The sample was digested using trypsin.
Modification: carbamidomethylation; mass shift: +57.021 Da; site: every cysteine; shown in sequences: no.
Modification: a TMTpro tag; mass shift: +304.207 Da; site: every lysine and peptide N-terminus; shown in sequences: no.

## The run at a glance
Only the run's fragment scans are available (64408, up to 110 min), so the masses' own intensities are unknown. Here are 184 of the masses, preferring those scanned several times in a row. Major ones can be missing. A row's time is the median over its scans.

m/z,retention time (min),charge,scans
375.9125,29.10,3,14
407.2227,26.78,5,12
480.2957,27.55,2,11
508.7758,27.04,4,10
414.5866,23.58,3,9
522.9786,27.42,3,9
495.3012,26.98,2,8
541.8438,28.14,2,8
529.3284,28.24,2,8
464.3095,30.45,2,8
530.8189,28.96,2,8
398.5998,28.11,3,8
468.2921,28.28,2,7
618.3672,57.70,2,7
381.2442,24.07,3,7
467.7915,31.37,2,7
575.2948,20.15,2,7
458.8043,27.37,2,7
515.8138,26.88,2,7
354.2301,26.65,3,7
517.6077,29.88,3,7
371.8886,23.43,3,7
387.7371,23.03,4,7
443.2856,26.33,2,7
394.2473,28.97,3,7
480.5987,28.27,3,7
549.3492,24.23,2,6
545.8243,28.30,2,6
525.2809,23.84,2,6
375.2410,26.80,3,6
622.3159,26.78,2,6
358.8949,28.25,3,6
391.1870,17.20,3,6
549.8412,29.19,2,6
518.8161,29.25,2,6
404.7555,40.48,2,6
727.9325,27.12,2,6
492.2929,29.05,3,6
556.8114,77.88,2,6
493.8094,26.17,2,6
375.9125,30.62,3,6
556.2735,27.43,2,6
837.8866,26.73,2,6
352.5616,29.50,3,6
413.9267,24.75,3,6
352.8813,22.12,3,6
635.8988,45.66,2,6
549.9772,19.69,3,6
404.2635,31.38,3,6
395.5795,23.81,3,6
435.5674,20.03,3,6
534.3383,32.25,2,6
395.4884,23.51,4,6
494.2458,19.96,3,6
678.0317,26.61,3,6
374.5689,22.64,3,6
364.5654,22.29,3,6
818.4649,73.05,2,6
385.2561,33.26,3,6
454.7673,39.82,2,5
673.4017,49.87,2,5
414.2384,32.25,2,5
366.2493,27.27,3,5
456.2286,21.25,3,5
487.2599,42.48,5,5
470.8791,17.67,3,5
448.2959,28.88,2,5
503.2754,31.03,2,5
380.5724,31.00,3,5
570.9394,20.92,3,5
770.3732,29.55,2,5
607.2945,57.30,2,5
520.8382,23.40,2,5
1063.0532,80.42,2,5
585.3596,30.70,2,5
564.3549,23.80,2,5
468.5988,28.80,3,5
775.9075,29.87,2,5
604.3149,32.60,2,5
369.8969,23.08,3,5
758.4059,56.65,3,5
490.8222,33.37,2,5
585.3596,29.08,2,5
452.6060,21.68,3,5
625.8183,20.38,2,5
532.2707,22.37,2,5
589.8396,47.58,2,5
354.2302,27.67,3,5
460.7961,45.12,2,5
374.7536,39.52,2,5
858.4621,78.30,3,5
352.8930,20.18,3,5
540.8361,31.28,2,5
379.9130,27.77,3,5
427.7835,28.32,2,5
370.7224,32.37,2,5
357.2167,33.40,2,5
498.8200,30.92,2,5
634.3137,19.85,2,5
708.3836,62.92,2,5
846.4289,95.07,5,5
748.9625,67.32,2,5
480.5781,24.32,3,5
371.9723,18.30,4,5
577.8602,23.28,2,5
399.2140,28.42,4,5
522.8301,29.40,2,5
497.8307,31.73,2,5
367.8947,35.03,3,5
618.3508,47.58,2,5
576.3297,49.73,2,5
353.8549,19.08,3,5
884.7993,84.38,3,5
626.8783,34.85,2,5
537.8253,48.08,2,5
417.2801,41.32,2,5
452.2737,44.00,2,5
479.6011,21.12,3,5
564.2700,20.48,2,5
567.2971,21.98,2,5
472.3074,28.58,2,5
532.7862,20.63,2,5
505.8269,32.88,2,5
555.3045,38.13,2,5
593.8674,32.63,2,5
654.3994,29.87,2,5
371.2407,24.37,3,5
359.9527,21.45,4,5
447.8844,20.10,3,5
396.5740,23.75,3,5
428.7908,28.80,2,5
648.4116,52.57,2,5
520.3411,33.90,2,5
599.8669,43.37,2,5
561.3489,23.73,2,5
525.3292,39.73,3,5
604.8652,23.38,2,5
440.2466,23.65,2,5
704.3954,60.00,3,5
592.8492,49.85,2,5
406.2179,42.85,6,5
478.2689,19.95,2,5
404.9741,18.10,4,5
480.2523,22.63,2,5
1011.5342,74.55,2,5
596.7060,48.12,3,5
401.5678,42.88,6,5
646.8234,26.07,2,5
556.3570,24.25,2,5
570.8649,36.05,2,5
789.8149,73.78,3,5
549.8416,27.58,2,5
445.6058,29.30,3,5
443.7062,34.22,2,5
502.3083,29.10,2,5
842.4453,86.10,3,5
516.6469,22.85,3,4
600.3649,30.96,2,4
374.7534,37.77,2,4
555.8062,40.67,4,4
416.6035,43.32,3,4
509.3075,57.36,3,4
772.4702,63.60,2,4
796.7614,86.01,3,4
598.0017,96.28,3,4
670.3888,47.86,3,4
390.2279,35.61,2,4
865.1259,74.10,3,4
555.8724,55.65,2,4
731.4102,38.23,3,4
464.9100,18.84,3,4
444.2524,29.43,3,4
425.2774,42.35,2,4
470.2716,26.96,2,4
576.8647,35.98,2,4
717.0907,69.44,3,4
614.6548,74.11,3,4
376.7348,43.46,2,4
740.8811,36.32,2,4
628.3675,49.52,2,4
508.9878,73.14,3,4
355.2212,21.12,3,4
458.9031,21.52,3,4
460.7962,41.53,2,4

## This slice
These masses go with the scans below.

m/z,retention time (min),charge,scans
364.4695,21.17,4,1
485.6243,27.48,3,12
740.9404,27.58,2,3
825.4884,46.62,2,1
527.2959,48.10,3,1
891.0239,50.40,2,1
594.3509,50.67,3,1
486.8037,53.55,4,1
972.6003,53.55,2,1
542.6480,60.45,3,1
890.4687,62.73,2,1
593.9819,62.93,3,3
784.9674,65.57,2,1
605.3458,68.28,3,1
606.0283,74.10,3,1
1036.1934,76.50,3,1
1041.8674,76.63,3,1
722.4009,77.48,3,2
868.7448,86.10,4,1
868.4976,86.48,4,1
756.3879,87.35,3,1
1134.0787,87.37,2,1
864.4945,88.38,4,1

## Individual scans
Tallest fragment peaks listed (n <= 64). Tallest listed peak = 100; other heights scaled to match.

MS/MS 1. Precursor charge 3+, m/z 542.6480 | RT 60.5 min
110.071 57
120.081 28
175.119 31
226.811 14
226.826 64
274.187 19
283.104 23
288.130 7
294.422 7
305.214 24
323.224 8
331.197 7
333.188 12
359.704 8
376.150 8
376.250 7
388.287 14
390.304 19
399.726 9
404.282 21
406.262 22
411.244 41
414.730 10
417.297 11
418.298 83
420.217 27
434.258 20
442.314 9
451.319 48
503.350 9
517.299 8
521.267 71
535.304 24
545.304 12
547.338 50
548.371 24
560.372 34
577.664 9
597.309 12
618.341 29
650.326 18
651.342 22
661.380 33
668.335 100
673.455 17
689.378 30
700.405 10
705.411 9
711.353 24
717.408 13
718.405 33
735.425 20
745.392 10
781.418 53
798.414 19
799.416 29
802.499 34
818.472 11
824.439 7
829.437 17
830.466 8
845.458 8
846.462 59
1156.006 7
First choice: VVGLEINAN[+0.9840]HVR, 98%
What each peak is: immonium H 110.071; y_1 175.119; y_2 274.187; whole tag 305.214; b_1 404.282; y_3 411.244; b_2 503.350; b_3 560.372; y_5 597.309; b_4 673.455; y_6 711.353; b_11-H2O++ 717.408; b_5 802.499; y_7 824.439

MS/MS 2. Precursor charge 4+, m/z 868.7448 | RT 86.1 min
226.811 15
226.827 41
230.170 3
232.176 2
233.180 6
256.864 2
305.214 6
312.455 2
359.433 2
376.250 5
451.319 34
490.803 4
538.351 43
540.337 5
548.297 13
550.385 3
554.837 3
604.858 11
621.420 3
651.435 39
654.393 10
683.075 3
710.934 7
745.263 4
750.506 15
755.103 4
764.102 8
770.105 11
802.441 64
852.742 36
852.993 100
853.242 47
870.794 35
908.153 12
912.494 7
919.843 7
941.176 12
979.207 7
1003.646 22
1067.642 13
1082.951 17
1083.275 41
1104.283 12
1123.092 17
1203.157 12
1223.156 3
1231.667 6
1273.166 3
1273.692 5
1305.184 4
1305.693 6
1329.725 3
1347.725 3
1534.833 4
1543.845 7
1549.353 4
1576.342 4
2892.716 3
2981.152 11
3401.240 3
First choice: AGDKVEVLIDRIENEN[+0.9840]GM[+15.9949]IVLSK, 90%; else AGDKVEVLIDRIEN[+0.9840]ENGM[+15.9949]IVLSK, 5%
Positional isomers that this scan does not fully resolve.
What each peak is for the leading candidate: whole tag 305.214; b_1 376.250; y_1 451.319; b_4++ 490.803; y_2 538.351; b_5++ 540.337; b_3 548.297; b_6++ 604.858; y_3 651.435; b_7++ 654.393; b_13+++ 683.075; b_8++ 710.934; y_4 750.506; b_15+++ 764.102; b_16+++ 802.441; prec-CH4SO++++ 852.742; prec-CH4SO++++ M+1 852.993; prec-CH4SO++++ M+2 853.242; b_19+++ 908.153; y_13++ 912.494; b_20+++ 941.176; y_7-CH4SO 1003.646; y_7 1067.642; b_16++ 1203.157; b_17-NH3++ 1223.156; b_17++ 1231.667; b_18++ 1305.184; b_18++ M+1 1305.693

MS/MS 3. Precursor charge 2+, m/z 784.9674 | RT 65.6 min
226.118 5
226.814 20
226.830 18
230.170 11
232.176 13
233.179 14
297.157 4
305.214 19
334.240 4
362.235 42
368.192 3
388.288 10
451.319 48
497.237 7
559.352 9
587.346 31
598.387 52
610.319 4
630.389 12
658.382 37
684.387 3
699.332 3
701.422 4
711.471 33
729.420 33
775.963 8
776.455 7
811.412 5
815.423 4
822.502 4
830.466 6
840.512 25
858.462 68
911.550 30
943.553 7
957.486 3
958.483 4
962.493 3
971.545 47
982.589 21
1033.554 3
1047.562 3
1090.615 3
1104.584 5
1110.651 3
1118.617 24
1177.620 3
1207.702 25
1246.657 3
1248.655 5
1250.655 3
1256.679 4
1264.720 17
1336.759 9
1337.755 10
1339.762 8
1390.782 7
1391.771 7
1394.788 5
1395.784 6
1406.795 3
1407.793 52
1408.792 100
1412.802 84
First choice: GPQAAEIFK, 99%
What each peak is: int(PQ) 226.118; int(PQA) 297.157; whole tag 305.214; a_1 334.240; b_1 362.235; int(PQAA) 368.192; y_1 451.319; int(PQAAE) 497.237; a_3 559.352; b_3 587.346; y_2 598.387; int(PQAAEI) 610.319; a_4 630.389; b_4 658.382; a_5 701.422; y_3 711.471; b_5 729.420; prec-H2O++ 775.963; prec-NH3++ 776.455; y_4-H2O 822.502; a_6 830.466; y_4 840.512; b_6 858.462; y_5 911.550; a_7 943.553; b_7 971.545; y_6 982.589; a_8 1090.615; y_7 1110.651; b_8 1118.617; y_8 1207.702

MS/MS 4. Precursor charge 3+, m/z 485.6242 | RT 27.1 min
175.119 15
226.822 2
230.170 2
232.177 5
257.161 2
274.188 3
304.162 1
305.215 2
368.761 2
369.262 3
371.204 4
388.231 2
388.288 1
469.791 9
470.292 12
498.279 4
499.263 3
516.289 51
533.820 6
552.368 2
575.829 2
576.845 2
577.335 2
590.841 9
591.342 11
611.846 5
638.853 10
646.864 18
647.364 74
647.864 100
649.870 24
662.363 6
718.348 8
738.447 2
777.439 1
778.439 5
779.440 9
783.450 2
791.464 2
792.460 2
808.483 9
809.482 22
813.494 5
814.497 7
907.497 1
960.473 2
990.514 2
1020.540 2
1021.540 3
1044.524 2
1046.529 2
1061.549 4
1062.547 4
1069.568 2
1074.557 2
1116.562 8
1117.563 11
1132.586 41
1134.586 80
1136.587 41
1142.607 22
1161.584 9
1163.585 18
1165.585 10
First choice: KSDQNVR, 99%
What each peak is: y_1 175.119; y_2-NH3 257.161; y_2 274.188; whole tag 305.215; b_1++ 369.262; y_3-NH3 371.204; y_3 388.231; b_3++ 470.292; y_4-H2O 498.279; y_4-NH3 499.263; y_4 516.289; b_5++ 591.342; y_6 718.348

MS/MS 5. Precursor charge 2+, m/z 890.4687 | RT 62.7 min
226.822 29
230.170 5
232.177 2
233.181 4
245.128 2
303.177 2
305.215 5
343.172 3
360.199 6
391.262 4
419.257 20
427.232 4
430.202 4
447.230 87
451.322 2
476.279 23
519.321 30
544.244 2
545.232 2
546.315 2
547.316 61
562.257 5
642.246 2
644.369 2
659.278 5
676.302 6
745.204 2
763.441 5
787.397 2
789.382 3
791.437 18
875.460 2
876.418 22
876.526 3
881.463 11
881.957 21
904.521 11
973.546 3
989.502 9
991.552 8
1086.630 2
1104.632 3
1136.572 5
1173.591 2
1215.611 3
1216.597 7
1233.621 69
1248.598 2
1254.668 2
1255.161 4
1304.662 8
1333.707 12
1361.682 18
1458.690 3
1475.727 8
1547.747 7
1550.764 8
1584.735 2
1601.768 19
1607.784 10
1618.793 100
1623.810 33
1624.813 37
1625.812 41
First choice: NGAPFISINDSGGAR, 99%
What each peak is: int(PF) 245.128; y_3 303.177; whole tag 305.215; y_4-NH3 343.172; y_4 360.199; a_1 391.262; b_1 419.257; y_5-NH3 430.202; y_5 447.230; b_2 476.279; a_3 519.321; y_6-H2O 544.244; y_6-NH3 545.232; b_3 547.316; y_6 562.257; b_4 644.369; y_7-NH3 659.278; y_7 676.302; a_5 763.441; y_8 789.382; b_5 791.437; y_9 876.418; a_6 876.526; prec-H2O++ 881.463; prec-NH3++ 881.957; b_6 904.521; b_7-H2O 973.546; y_10 989.502; b_7 991.552; b_8-H2O 1086.630; b_8 1104.632; y_11 1136.572; y_12-H2O 1215.611; y_12-NH3 1216.597; y_12 1233.621; y_13 1304.662; b_10 1333.707; y_14 1361.682

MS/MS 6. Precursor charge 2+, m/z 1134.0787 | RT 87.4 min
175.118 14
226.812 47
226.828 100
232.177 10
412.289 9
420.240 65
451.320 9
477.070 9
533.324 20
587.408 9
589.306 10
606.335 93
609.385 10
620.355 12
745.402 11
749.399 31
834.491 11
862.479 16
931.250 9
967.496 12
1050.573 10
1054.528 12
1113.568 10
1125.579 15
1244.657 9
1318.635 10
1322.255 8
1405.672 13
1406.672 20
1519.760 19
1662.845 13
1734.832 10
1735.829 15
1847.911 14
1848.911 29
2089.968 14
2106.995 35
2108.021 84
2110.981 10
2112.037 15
First choice: DLSELSTYSFVDNVAFR, 99%
What each peak is: y_1 175.118; b_1 420.240; b_2 533.324; y_5-NH3 589.306; y_5 606.335; b_3 620.355; b_4 749.399; a_5 834.491; b_5 862.479; y_8 967.496; y_9 1054.528; y_11 1318.635; y_12 1405.672; y_12 M+1 1406.672; y_15 1734.832; y_15 M+1 1735.829; y_16 1847.911; y_16 M+1 1848.911

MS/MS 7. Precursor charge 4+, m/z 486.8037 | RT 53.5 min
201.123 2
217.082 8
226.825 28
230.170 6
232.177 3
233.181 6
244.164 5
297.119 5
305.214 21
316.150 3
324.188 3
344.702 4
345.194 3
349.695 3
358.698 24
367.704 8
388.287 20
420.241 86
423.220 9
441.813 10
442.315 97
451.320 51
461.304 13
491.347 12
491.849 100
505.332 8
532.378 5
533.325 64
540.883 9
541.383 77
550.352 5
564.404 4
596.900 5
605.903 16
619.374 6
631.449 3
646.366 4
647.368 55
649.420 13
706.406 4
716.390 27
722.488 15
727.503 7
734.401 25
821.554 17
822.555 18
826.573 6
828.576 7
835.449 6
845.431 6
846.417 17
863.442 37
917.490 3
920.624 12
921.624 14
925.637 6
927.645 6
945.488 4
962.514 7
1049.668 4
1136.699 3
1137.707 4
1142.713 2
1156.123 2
First choice: DLNSEVVKK, 99%
What each peak is: int(SE) 217.082; whole tag 305.214; int(SEV) 316.150; b_1 420.241; y_2++ 442.315; y_1 451.320; y_3++ 491.849; a_2 505.332; int(VK) 532.378; b_2 533.325; y_4++ 541.383; y_5-H2O++ 596.900; y_5++ 605.903; a_3 619.374; int(VVK) 631.449; b_3 647.368; y_6++ 649.420; a_4 706.406; b_4-H2O 716.390; b_4 734.401; a_5 835.449; b_5-H2O 845.431; b_5-NH3 846.417; b_5 863.442; b_6-NH3 945.488; b_6 962.514

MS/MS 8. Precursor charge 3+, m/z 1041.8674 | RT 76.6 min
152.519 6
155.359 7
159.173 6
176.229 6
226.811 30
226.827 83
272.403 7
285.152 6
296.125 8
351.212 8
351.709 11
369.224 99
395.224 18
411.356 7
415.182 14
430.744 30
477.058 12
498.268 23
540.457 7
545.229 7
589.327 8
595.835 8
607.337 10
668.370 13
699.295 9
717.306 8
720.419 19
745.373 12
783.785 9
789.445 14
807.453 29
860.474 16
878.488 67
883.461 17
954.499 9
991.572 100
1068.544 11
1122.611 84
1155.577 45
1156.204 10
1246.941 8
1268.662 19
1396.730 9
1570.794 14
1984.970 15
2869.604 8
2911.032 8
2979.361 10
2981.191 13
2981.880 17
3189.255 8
First choice: NSTLSALMP[+15.9949]SETSSQISNATNGIEPPR isolated at M+1, 70%; else NSTLSALM[+15.9949]PSETSSQISNATNGIEPPR isolated at M+1, 20%
Positional isomers that this scan does not fully resolve.
What each peak is for the leading candidate: y_3-H2O 351.212; y_3 369.224; y_4 498.268; b_3-H2O 589.327; b_3 607.337; y_6 668.370; b_4 720.419; b_5-H2O 789.445; b_5 807.453; b_6-H2O 860.474; b_6 878.488; y_8 883.461; y_9 954.499; b_7 991.572; y_10 1068.544; b_8 1122.611; y_11 1155.577; y_12 1268.662; y_13 1396.730; y_15 1570.794

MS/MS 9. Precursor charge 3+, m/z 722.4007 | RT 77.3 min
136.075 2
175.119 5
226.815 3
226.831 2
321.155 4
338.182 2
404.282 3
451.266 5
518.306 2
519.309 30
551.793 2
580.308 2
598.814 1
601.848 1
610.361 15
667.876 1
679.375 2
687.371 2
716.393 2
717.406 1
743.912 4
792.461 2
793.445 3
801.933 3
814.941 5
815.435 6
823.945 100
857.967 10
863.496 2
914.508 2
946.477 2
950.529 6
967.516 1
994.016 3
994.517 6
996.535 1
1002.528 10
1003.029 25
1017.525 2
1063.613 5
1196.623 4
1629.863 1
First choice: VDPTNDRLSALVEIYR, 99%
What each peak is: immonium Y 136.075; y_1 175.119; y_2-NH3 321.155; y_2 338.182; b_1 404.282; y_3 451.266; b_2 519.309; b_7++ 551.793; y_4 580.308; y_10-NH3++ 601.848; y_10++ 610.361; y_11++ 667.876; y_5 679.375; b_10++ 687.371; prec-H2O+++ 716.393; b_4 717.406; b_11++ 743.912; y_6 792.461; b_12++ 793.445; y_14-H2O++ 814.941; y_14-NH3++ 815.435; y_14++ 823.945; b_13++ 857.967; y_7 863.496; b_14++ 914.508; b_6 946.477; y_8 950.529; y_9 1063.613; y_14-NH3 1629.863

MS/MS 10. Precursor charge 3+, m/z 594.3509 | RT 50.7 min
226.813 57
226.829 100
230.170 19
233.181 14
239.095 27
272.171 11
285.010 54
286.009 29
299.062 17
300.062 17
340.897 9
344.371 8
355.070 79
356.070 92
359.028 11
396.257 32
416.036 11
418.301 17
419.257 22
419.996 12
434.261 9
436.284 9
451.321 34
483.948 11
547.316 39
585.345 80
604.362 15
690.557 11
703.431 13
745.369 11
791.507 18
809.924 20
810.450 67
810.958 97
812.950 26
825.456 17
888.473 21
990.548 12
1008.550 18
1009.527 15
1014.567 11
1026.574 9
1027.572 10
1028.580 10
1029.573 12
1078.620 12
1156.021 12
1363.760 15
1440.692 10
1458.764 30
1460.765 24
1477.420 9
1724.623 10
First choice: LGEVATDSKPR, 90%
What each peak is: y_2 272.171; y_4++ 396.257; b_1 418.301; b_3 604.362; b_4 703.431; y_4 791.507; b_7 990.548; y_7 1078.620; y_10 1363.760

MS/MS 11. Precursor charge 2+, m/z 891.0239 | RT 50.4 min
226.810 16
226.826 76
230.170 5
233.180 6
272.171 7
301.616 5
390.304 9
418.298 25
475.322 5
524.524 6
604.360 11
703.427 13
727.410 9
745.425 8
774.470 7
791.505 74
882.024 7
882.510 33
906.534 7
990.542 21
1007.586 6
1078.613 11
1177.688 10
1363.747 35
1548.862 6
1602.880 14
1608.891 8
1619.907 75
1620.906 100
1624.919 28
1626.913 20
The same neutral mass as scan 10, in a different charge state and at about the same time. Shared peaks include scan 10's b_1, b_3, b_4, b_7, y_2, y_4, y_7 and y_10.
First choice: LGEVATDSKPR, 99%
What each peak is: y_2 272.171; a_1 390.304; b_1 418.298; b_2 475.322; b_3 604.360; b_4 703.427; b_5 774.470; y_4 791.505; prec-H2O++ 882.024; prec-NH3++ 882.510; y_5 906.534; b_7 990.542; y_6 1007.586; y_7 1078.613; y_8 1177.688; y_10 1363.747

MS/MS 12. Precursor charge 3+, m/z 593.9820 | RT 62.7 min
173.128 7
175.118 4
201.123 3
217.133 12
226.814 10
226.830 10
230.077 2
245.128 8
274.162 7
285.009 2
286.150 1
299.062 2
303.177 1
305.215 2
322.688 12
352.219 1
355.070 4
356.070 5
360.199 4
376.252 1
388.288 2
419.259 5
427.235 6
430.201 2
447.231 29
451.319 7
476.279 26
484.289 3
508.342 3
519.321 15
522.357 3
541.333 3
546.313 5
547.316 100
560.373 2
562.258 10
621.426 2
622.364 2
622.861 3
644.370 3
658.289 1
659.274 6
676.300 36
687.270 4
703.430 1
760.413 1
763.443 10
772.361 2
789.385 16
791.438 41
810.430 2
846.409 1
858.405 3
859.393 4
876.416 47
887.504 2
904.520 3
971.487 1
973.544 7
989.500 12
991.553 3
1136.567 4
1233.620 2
The same neutral mass as scan 5, in a different charge state and at about the same time. Recurring here: that scan's y_5, y_6, y_7, y_8, y_9, y_10, y_11 and y_12.
First choice: NGAPFISINDSGGAR, 99%
What each peak is: int(IS-CO) 173.128; y_1 175.118; int(IS) 201.123; int(PF-CO) 217.133; int(ND) 230.077; int(PF) 245.128; y_3-NH3 286.150; y_3 303.177; whole tag 305.215; y_4 360.199; b_1 419.259; y_5-NH3 430.201; y_5 447.231; b_2 476.279; a_3 519.321; b_3 547.316; y_6 562.258; b_4 644.370; y_7-H2O 658.289; y_7-NH3 659.274; y_7 676.300; a_5 763.443; y_8-NH3 772.361; y_8 789.385; b_5 791.438; y_9-H2O 858.405; y_9-NH3 859.393; y_9 876.416; b_6 904.520; y_10-H2O 971.487; b_7-H2O 973.544; y_10 989.500; b_7 991.553; y_11 1136.567; y_12 1233.620

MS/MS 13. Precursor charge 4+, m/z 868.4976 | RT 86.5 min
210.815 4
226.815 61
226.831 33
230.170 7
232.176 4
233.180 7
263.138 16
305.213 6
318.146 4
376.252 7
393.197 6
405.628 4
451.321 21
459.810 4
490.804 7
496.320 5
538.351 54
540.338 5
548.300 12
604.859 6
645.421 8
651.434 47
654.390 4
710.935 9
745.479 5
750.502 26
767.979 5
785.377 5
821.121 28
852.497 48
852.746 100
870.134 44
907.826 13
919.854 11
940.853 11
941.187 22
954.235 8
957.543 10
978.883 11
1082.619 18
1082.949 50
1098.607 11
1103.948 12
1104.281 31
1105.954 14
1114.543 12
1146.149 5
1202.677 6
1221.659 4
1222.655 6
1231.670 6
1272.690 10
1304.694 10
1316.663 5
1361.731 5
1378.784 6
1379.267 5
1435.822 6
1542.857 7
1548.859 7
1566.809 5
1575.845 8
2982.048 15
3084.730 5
Relative to scan 2, the neutral mass is about 0.99 Da lighter. Recurring here: scan 2's b_5++, b_6++, b_7++, b_8++, y_1, y_2, y_3 and y_4. Moved by the same mass, divided by the ion's charge: scan 2's b_16++ to 1202.677, b_18++ to 1304.694, b_19+++ to 907.826, b_20+++ to 940.853.
First choice: AGDKVEVLIDRIENENGM[+15.9949]IVLSK, 99%
What each peak is: whole tag 305.213; int(GM[+15.9949]I) 318.146; b_1 376.252; y_1 451.321; b_4++ 490.804; y_2 538.351; b_5++ 540.338; b_3 548.300; b_6++ 604.859; y_3 651.434; b_7++ 654.390; b_8++ 710.935; y_4 750.502; b_17+++ 821.121; prec-CH4SO++++ 852.497; prec-CH4SO++++ M+1 852.746; b_18+++ 870.134; b_19+++ 907.826; b_20+++ 940.853; b_20+++ M+1 941.187; b_16++ 1202.677; b_17-NH3++ 1222.655; b_18++ 1304.694

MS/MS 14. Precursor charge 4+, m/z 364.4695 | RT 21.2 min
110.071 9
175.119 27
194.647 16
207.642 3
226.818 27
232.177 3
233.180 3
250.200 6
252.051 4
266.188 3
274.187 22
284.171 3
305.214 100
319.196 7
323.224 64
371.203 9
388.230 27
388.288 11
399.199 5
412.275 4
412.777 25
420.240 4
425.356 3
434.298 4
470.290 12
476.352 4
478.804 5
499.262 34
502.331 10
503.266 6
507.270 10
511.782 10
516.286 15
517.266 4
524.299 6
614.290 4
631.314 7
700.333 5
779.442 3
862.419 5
The same neutral mass as scan 4, at another charge, but 6 min earlier. Recurring here: scan 4's b_3++, y_1, y_2, y_3 and y_4.
First choice: KSDQNVR, 99%
What each peak is: y_1 175.119; y_2 274.187; whole tag 305.214; y_3-NH3 371.203; y_3 388.230; b_2++ 412.777; b_3++ 470.290; y_4-NH3 499.262; y_4 516.286; y_5-NH3 614.290; y_5 631.314; y_6-H2O 700.333

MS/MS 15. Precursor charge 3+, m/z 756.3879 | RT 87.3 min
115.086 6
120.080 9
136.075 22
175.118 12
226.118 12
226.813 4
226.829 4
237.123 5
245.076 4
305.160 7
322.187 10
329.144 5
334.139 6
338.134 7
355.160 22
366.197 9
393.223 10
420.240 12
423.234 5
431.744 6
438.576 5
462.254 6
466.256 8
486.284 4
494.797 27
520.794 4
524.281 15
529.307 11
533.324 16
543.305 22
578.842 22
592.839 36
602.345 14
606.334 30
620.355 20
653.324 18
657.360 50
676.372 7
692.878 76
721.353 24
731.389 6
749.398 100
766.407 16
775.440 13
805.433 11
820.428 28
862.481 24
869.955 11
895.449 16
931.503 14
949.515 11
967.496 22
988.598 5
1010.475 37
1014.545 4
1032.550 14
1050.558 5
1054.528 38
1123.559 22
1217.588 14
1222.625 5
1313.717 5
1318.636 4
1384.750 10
Same neutral mass as scan 6, at another charge and at about the same time. Shared peaks include that scan's b_3, b_4, b_5, y_1, y_5, y_8, y_9 and y_11.
First choice: DLSELSTYSFVDNVAFR, 99%
What each peak is: immonium F 120.080; immonium Y 136.075; y_1 175.118; y_2-NH3 305.160; y_2 322.187; int(VDN) 329.144; y_3 393.223; b_1 420.240; b_2 533.324; b_3-H2O 602.345; y_5 606.334; b_3 620.355; b_4-H2O 731.389; b_4 749.398; y_7 820.428; b_5 862.481; b_6-H2O 931.503; b_6 949.515; y_8 967.496; b_7-H2O 1032.550; b_7 1050.558; y_9 1054.528; y_10 1217.588; y_11 1318.636

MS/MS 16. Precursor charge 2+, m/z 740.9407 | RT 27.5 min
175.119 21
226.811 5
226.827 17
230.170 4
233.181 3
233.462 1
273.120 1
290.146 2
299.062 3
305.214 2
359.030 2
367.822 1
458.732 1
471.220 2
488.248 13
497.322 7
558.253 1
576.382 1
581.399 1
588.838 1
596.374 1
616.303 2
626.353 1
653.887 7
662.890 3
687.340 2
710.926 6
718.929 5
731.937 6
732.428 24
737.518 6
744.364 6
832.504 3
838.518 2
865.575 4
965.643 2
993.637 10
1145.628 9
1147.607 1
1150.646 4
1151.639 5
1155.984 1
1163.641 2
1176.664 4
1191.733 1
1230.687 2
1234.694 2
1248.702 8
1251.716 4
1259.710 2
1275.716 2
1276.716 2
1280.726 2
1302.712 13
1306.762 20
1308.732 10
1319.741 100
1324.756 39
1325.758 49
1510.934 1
First choice: KGAQPTDR, 99%
What each peak is: y_1 175.119; y_2-NH3 273.120; y_2 290.146; whole tag 305.214; y_4-NH3 471.220; y_4 488.248; b_4++ 497.322; b_6++ 596.374; y_5 616.303; b_7++ 653.887; y_6 687.340; prec-H2O++ 731.937; prec-NH3++ 732.428; b_1 737.518; y_7 744.364; b_3 865.575; a_4 965.643; b_4 993.637; b_6 1191.733; b_7 1306.762

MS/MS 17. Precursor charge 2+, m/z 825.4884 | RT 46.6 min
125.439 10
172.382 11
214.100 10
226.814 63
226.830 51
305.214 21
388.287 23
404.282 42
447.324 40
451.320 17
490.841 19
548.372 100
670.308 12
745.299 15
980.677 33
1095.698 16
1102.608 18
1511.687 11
First choice: unassigned

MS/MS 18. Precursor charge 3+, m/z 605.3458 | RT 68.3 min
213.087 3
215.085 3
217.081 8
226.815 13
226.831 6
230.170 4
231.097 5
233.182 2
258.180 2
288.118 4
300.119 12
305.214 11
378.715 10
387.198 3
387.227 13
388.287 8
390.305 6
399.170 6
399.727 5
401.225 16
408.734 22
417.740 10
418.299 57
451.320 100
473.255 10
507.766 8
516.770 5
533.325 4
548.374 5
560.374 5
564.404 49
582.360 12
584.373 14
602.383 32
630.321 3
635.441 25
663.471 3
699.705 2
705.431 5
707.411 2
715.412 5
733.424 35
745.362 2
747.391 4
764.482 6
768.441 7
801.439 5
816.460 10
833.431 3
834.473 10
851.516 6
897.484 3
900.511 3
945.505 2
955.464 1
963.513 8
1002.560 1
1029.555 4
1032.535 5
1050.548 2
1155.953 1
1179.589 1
First choice: LPSMTESEAIK, 99%
What each peak is: int(TE-H2O) 213.087; int(ES) 217.081; int(TE) 231.097; int(SEA) 288.118; whole tag 305.214; a_1 390.305; b_1 418.299; y_1 451.320; y_2 564.404; b_3-H2O 584.373; b_3 602.383; y_3 635.441; a_4 705.431; b_4-H2O 715.412; b_4 733.424; y_4 764.482; b_5-H2O 816.460; b_5 834.473; y_5 851.516; b_6-H2O 945.505; b_6 963.513; b_7-H2O 1032.535; b_7 1050.548; b_8 1179.589

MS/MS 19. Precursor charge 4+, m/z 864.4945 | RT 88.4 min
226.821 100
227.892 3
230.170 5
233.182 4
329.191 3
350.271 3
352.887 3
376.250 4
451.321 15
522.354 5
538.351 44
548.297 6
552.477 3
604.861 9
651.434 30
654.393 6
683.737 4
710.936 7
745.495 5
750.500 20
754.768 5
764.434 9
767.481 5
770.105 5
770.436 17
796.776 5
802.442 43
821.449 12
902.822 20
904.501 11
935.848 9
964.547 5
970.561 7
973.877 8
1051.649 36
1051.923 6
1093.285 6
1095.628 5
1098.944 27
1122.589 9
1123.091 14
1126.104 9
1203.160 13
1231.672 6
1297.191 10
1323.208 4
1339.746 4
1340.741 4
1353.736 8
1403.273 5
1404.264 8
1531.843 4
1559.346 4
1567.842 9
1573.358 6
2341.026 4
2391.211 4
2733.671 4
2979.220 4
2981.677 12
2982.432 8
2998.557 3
Compared with scan 13, the neutral mass is about 16.01 Da lighter. Recurring here: scan 13's b_3, b_6++, b_7++, b_8++, y_1, y_2, y_3 and y_4.
First choice: AGDKVEVLIDRIENENGMIVLSK, 90%
What each peak is: b_1 376.250; y_1 451.321; y_2 538.351; b_3 548.297; b_6++ 604.861; y_3 651.434; b_7++ 654.393; b_8++ 710.936; y_4 750.500; b_9++ 767.481; y_7 1051.649; y_22-NH3++ 1531.843

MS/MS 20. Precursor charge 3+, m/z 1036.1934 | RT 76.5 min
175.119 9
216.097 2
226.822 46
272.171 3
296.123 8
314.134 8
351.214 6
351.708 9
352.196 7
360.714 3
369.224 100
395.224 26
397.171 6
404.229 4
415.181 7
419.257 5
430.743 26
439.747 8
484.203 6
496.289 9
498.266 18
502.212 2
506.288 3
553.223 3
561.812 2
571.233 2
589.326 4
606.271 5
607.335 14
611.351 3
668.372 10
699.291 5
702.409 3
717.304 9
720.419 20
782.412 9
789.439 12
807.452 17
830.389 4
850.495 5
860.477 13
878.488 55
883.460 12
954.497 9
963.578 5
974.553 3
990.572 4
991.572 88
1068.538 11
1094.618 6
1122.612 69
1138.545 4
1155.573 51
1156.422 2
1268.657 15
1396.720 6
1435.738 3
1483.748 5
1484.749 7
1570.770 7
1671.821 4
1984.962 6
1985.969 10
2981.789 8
First choice: NSTLSALMPSETSSQISNATNGIEPPR, 99%
What each peak is: y_1 175.119; int(SQ) 216.097; y_2 272.171; int(PSE-H2O) 296.123; int(PSE) 314.134; y_3-H2O 351.214; y_3-NH3 352.196; y_3 369.224; int(PSET) 415.181; b_1 419.257; y_4 498.266; int(PSETS) 502.212; b_2 506.288; b_3-H2O 589.326; b_3 607.335; y_5 611.351; y_6 668.372; b_4-H2O 702.409; b_4 720.419; y_7 782.412; b_5-H2O 789.439; b_5 807.452; a_6 850.495; b_6-H2O 860.477; b_6 878.488; y_8 883.460; y_9 954.497; a_7 963.578; b_7-NH3 974.553; b_7 991.572; y_10 1068.538; a_8 1094.618; b_8 1122.612; y_11-NH3 1138.545; y_11 1155.573; y_12 1268.657; y_13 1396.720; b_11 1435.738; y_14 1483.748; y_14 M+1 1484.749; y_15 1570.770; y_16 1671.821; y_19 1984.962; y_19 M+1 1985.969

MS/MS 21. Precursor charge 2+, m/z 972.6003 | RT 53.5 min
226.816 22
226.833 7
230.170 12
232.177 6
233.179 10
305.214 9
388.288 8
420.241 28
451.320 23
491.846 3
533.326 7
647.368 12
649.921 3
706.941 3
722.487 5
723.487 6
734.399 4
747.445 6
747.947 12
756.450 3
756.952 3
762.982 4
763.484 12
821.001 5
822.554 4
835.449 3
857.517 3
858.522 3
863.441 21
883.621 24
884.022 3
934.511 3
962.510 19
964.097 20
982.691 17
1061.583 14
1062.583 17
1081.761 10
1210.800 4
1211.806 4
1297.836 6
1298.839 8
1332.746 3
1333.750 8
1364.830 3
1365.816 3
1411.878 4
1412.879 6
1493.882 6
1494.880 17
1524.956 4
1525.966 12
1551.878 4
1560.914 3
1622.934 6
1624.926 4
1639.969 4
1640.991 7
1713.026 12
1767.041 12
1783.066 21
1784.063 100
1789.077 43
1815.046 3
The same neutral mass as scan 7, in a different charge state and at about the same time. The peaks in common include scan 7's b_1, b_2, b_3, b_4, b_5, b_6 and y_1.
First choice: DLNSEVVKK, 99%
What each peak is: whole tag 305.214; b_1 420.241; y_1 451.320; b_2 533.326; b_3 647.368; b_4 734.399; b_8++ 747.445; y_8++ 762.982; a_5 835.449; b_5 863.441; y_2 883.621; a_6 934.511; b_6 962.510; y_3 982.691; b_7 1061.583; b_7 M+1 1062.583; y_4 1081.761; y_5 1210.800; y_5 M+1 1211.806; y_6 1297.836; y_6 M+1 1298.839; y_7 1411.878; y_7 M+1 1412.879; b_8 1493.882; y_8 1524.956

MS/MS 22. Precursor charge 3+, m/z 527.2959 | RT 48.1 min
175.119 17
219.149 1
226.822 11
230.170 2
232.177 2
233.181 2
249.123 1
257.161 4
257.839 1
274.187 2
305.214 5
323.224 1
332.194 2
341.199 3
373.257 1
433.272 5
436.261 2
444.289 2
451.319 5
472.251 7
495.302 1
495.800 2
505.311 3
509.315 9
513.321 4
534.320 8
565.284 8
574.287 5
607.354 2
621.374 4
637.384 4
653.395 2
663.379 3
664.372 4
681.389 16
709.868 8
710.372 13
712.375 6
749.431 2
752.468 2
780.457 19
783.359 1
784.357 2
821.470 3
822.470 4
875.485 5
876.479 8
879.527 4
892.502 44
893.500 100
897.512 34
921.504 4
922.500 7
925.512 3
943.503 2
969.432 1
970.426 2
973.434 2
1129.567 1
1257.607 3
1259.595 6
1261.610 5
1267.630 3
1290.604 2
First choice: unknown

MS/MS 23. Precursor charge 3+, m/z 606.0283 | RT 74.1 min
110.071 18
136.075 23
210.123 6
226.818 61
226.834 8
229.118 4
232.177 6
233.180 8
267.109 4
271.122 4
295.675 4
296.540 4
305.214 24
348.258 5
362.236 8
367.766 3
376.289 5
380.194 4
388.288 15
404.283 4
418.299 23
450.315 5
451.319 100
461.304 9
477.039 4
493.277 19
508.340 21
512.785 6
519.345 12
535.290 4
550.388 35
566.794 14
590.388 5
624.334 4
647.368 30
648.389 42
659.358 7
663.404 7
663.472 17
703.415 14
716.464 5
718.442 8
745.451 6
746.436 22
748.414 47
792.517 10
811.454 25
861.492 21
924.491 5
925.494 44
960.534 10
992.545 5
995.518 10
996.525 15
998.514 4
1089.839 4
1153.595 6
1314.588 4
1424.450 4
First choice: ITEYNVELVK, 99%
What each peak is: immonium Y 136.075; whole tag 305.214; b_1 418.299; y_1 451.319; b_2 519.345; y_2 550.388; b_3 648.389; y_3 663.472; y_4 792.517; b_4 811.454; b_5 925.494; b_7 1153.595

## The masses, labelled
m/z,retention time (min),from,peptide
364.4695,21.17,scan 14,KSDQNVR
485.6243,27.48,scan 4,KSDQNVR
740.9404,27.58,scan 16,KGAQPTDR
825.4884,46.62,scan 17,no label
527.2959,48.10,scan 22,no label
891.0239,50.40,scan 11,LGEVATDSKPR
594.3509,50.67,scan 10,LGEVATDSKPR
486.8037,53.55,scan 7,DLNSEVVKK
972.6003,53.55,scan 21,DLNSEVVKK
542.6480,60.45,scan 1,VVGLEINAN[+0.9840]HVR
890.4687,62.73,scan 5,NGAPFISINDSGGAR
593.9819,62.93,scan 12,NGAPFISINDSGGAR
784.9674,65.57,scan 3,GPQAAEIFK
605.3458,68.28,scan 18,LPSMTESEAIK
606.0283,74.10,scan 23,ITEYNVELVK
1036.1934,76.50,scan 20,NSTLSALMPSETSSQISNATNGIEPPR
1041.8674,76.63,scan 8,NSTLSALMP[+15.9949]SETSSQISNATNGIEPPR isolated at M+1 (site uncertain)
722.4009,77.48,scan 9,VDPTNDRLSALVEIYR
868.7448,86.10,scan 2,AGDKVEVLIDRIENEN[+0.9840]GM[+15.9949]IVLSK (site uncertain)
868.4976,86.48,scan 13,AGDKVEVLIDRIENENGM[+15.9949]IVLSK
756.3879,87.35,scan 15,DLSELSTYSFVDNVAFR
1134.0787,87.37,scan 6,DLSELSTYSFVDNVAFR
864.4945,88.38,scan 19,AGDKVEVLIDRIENENGMIVLSK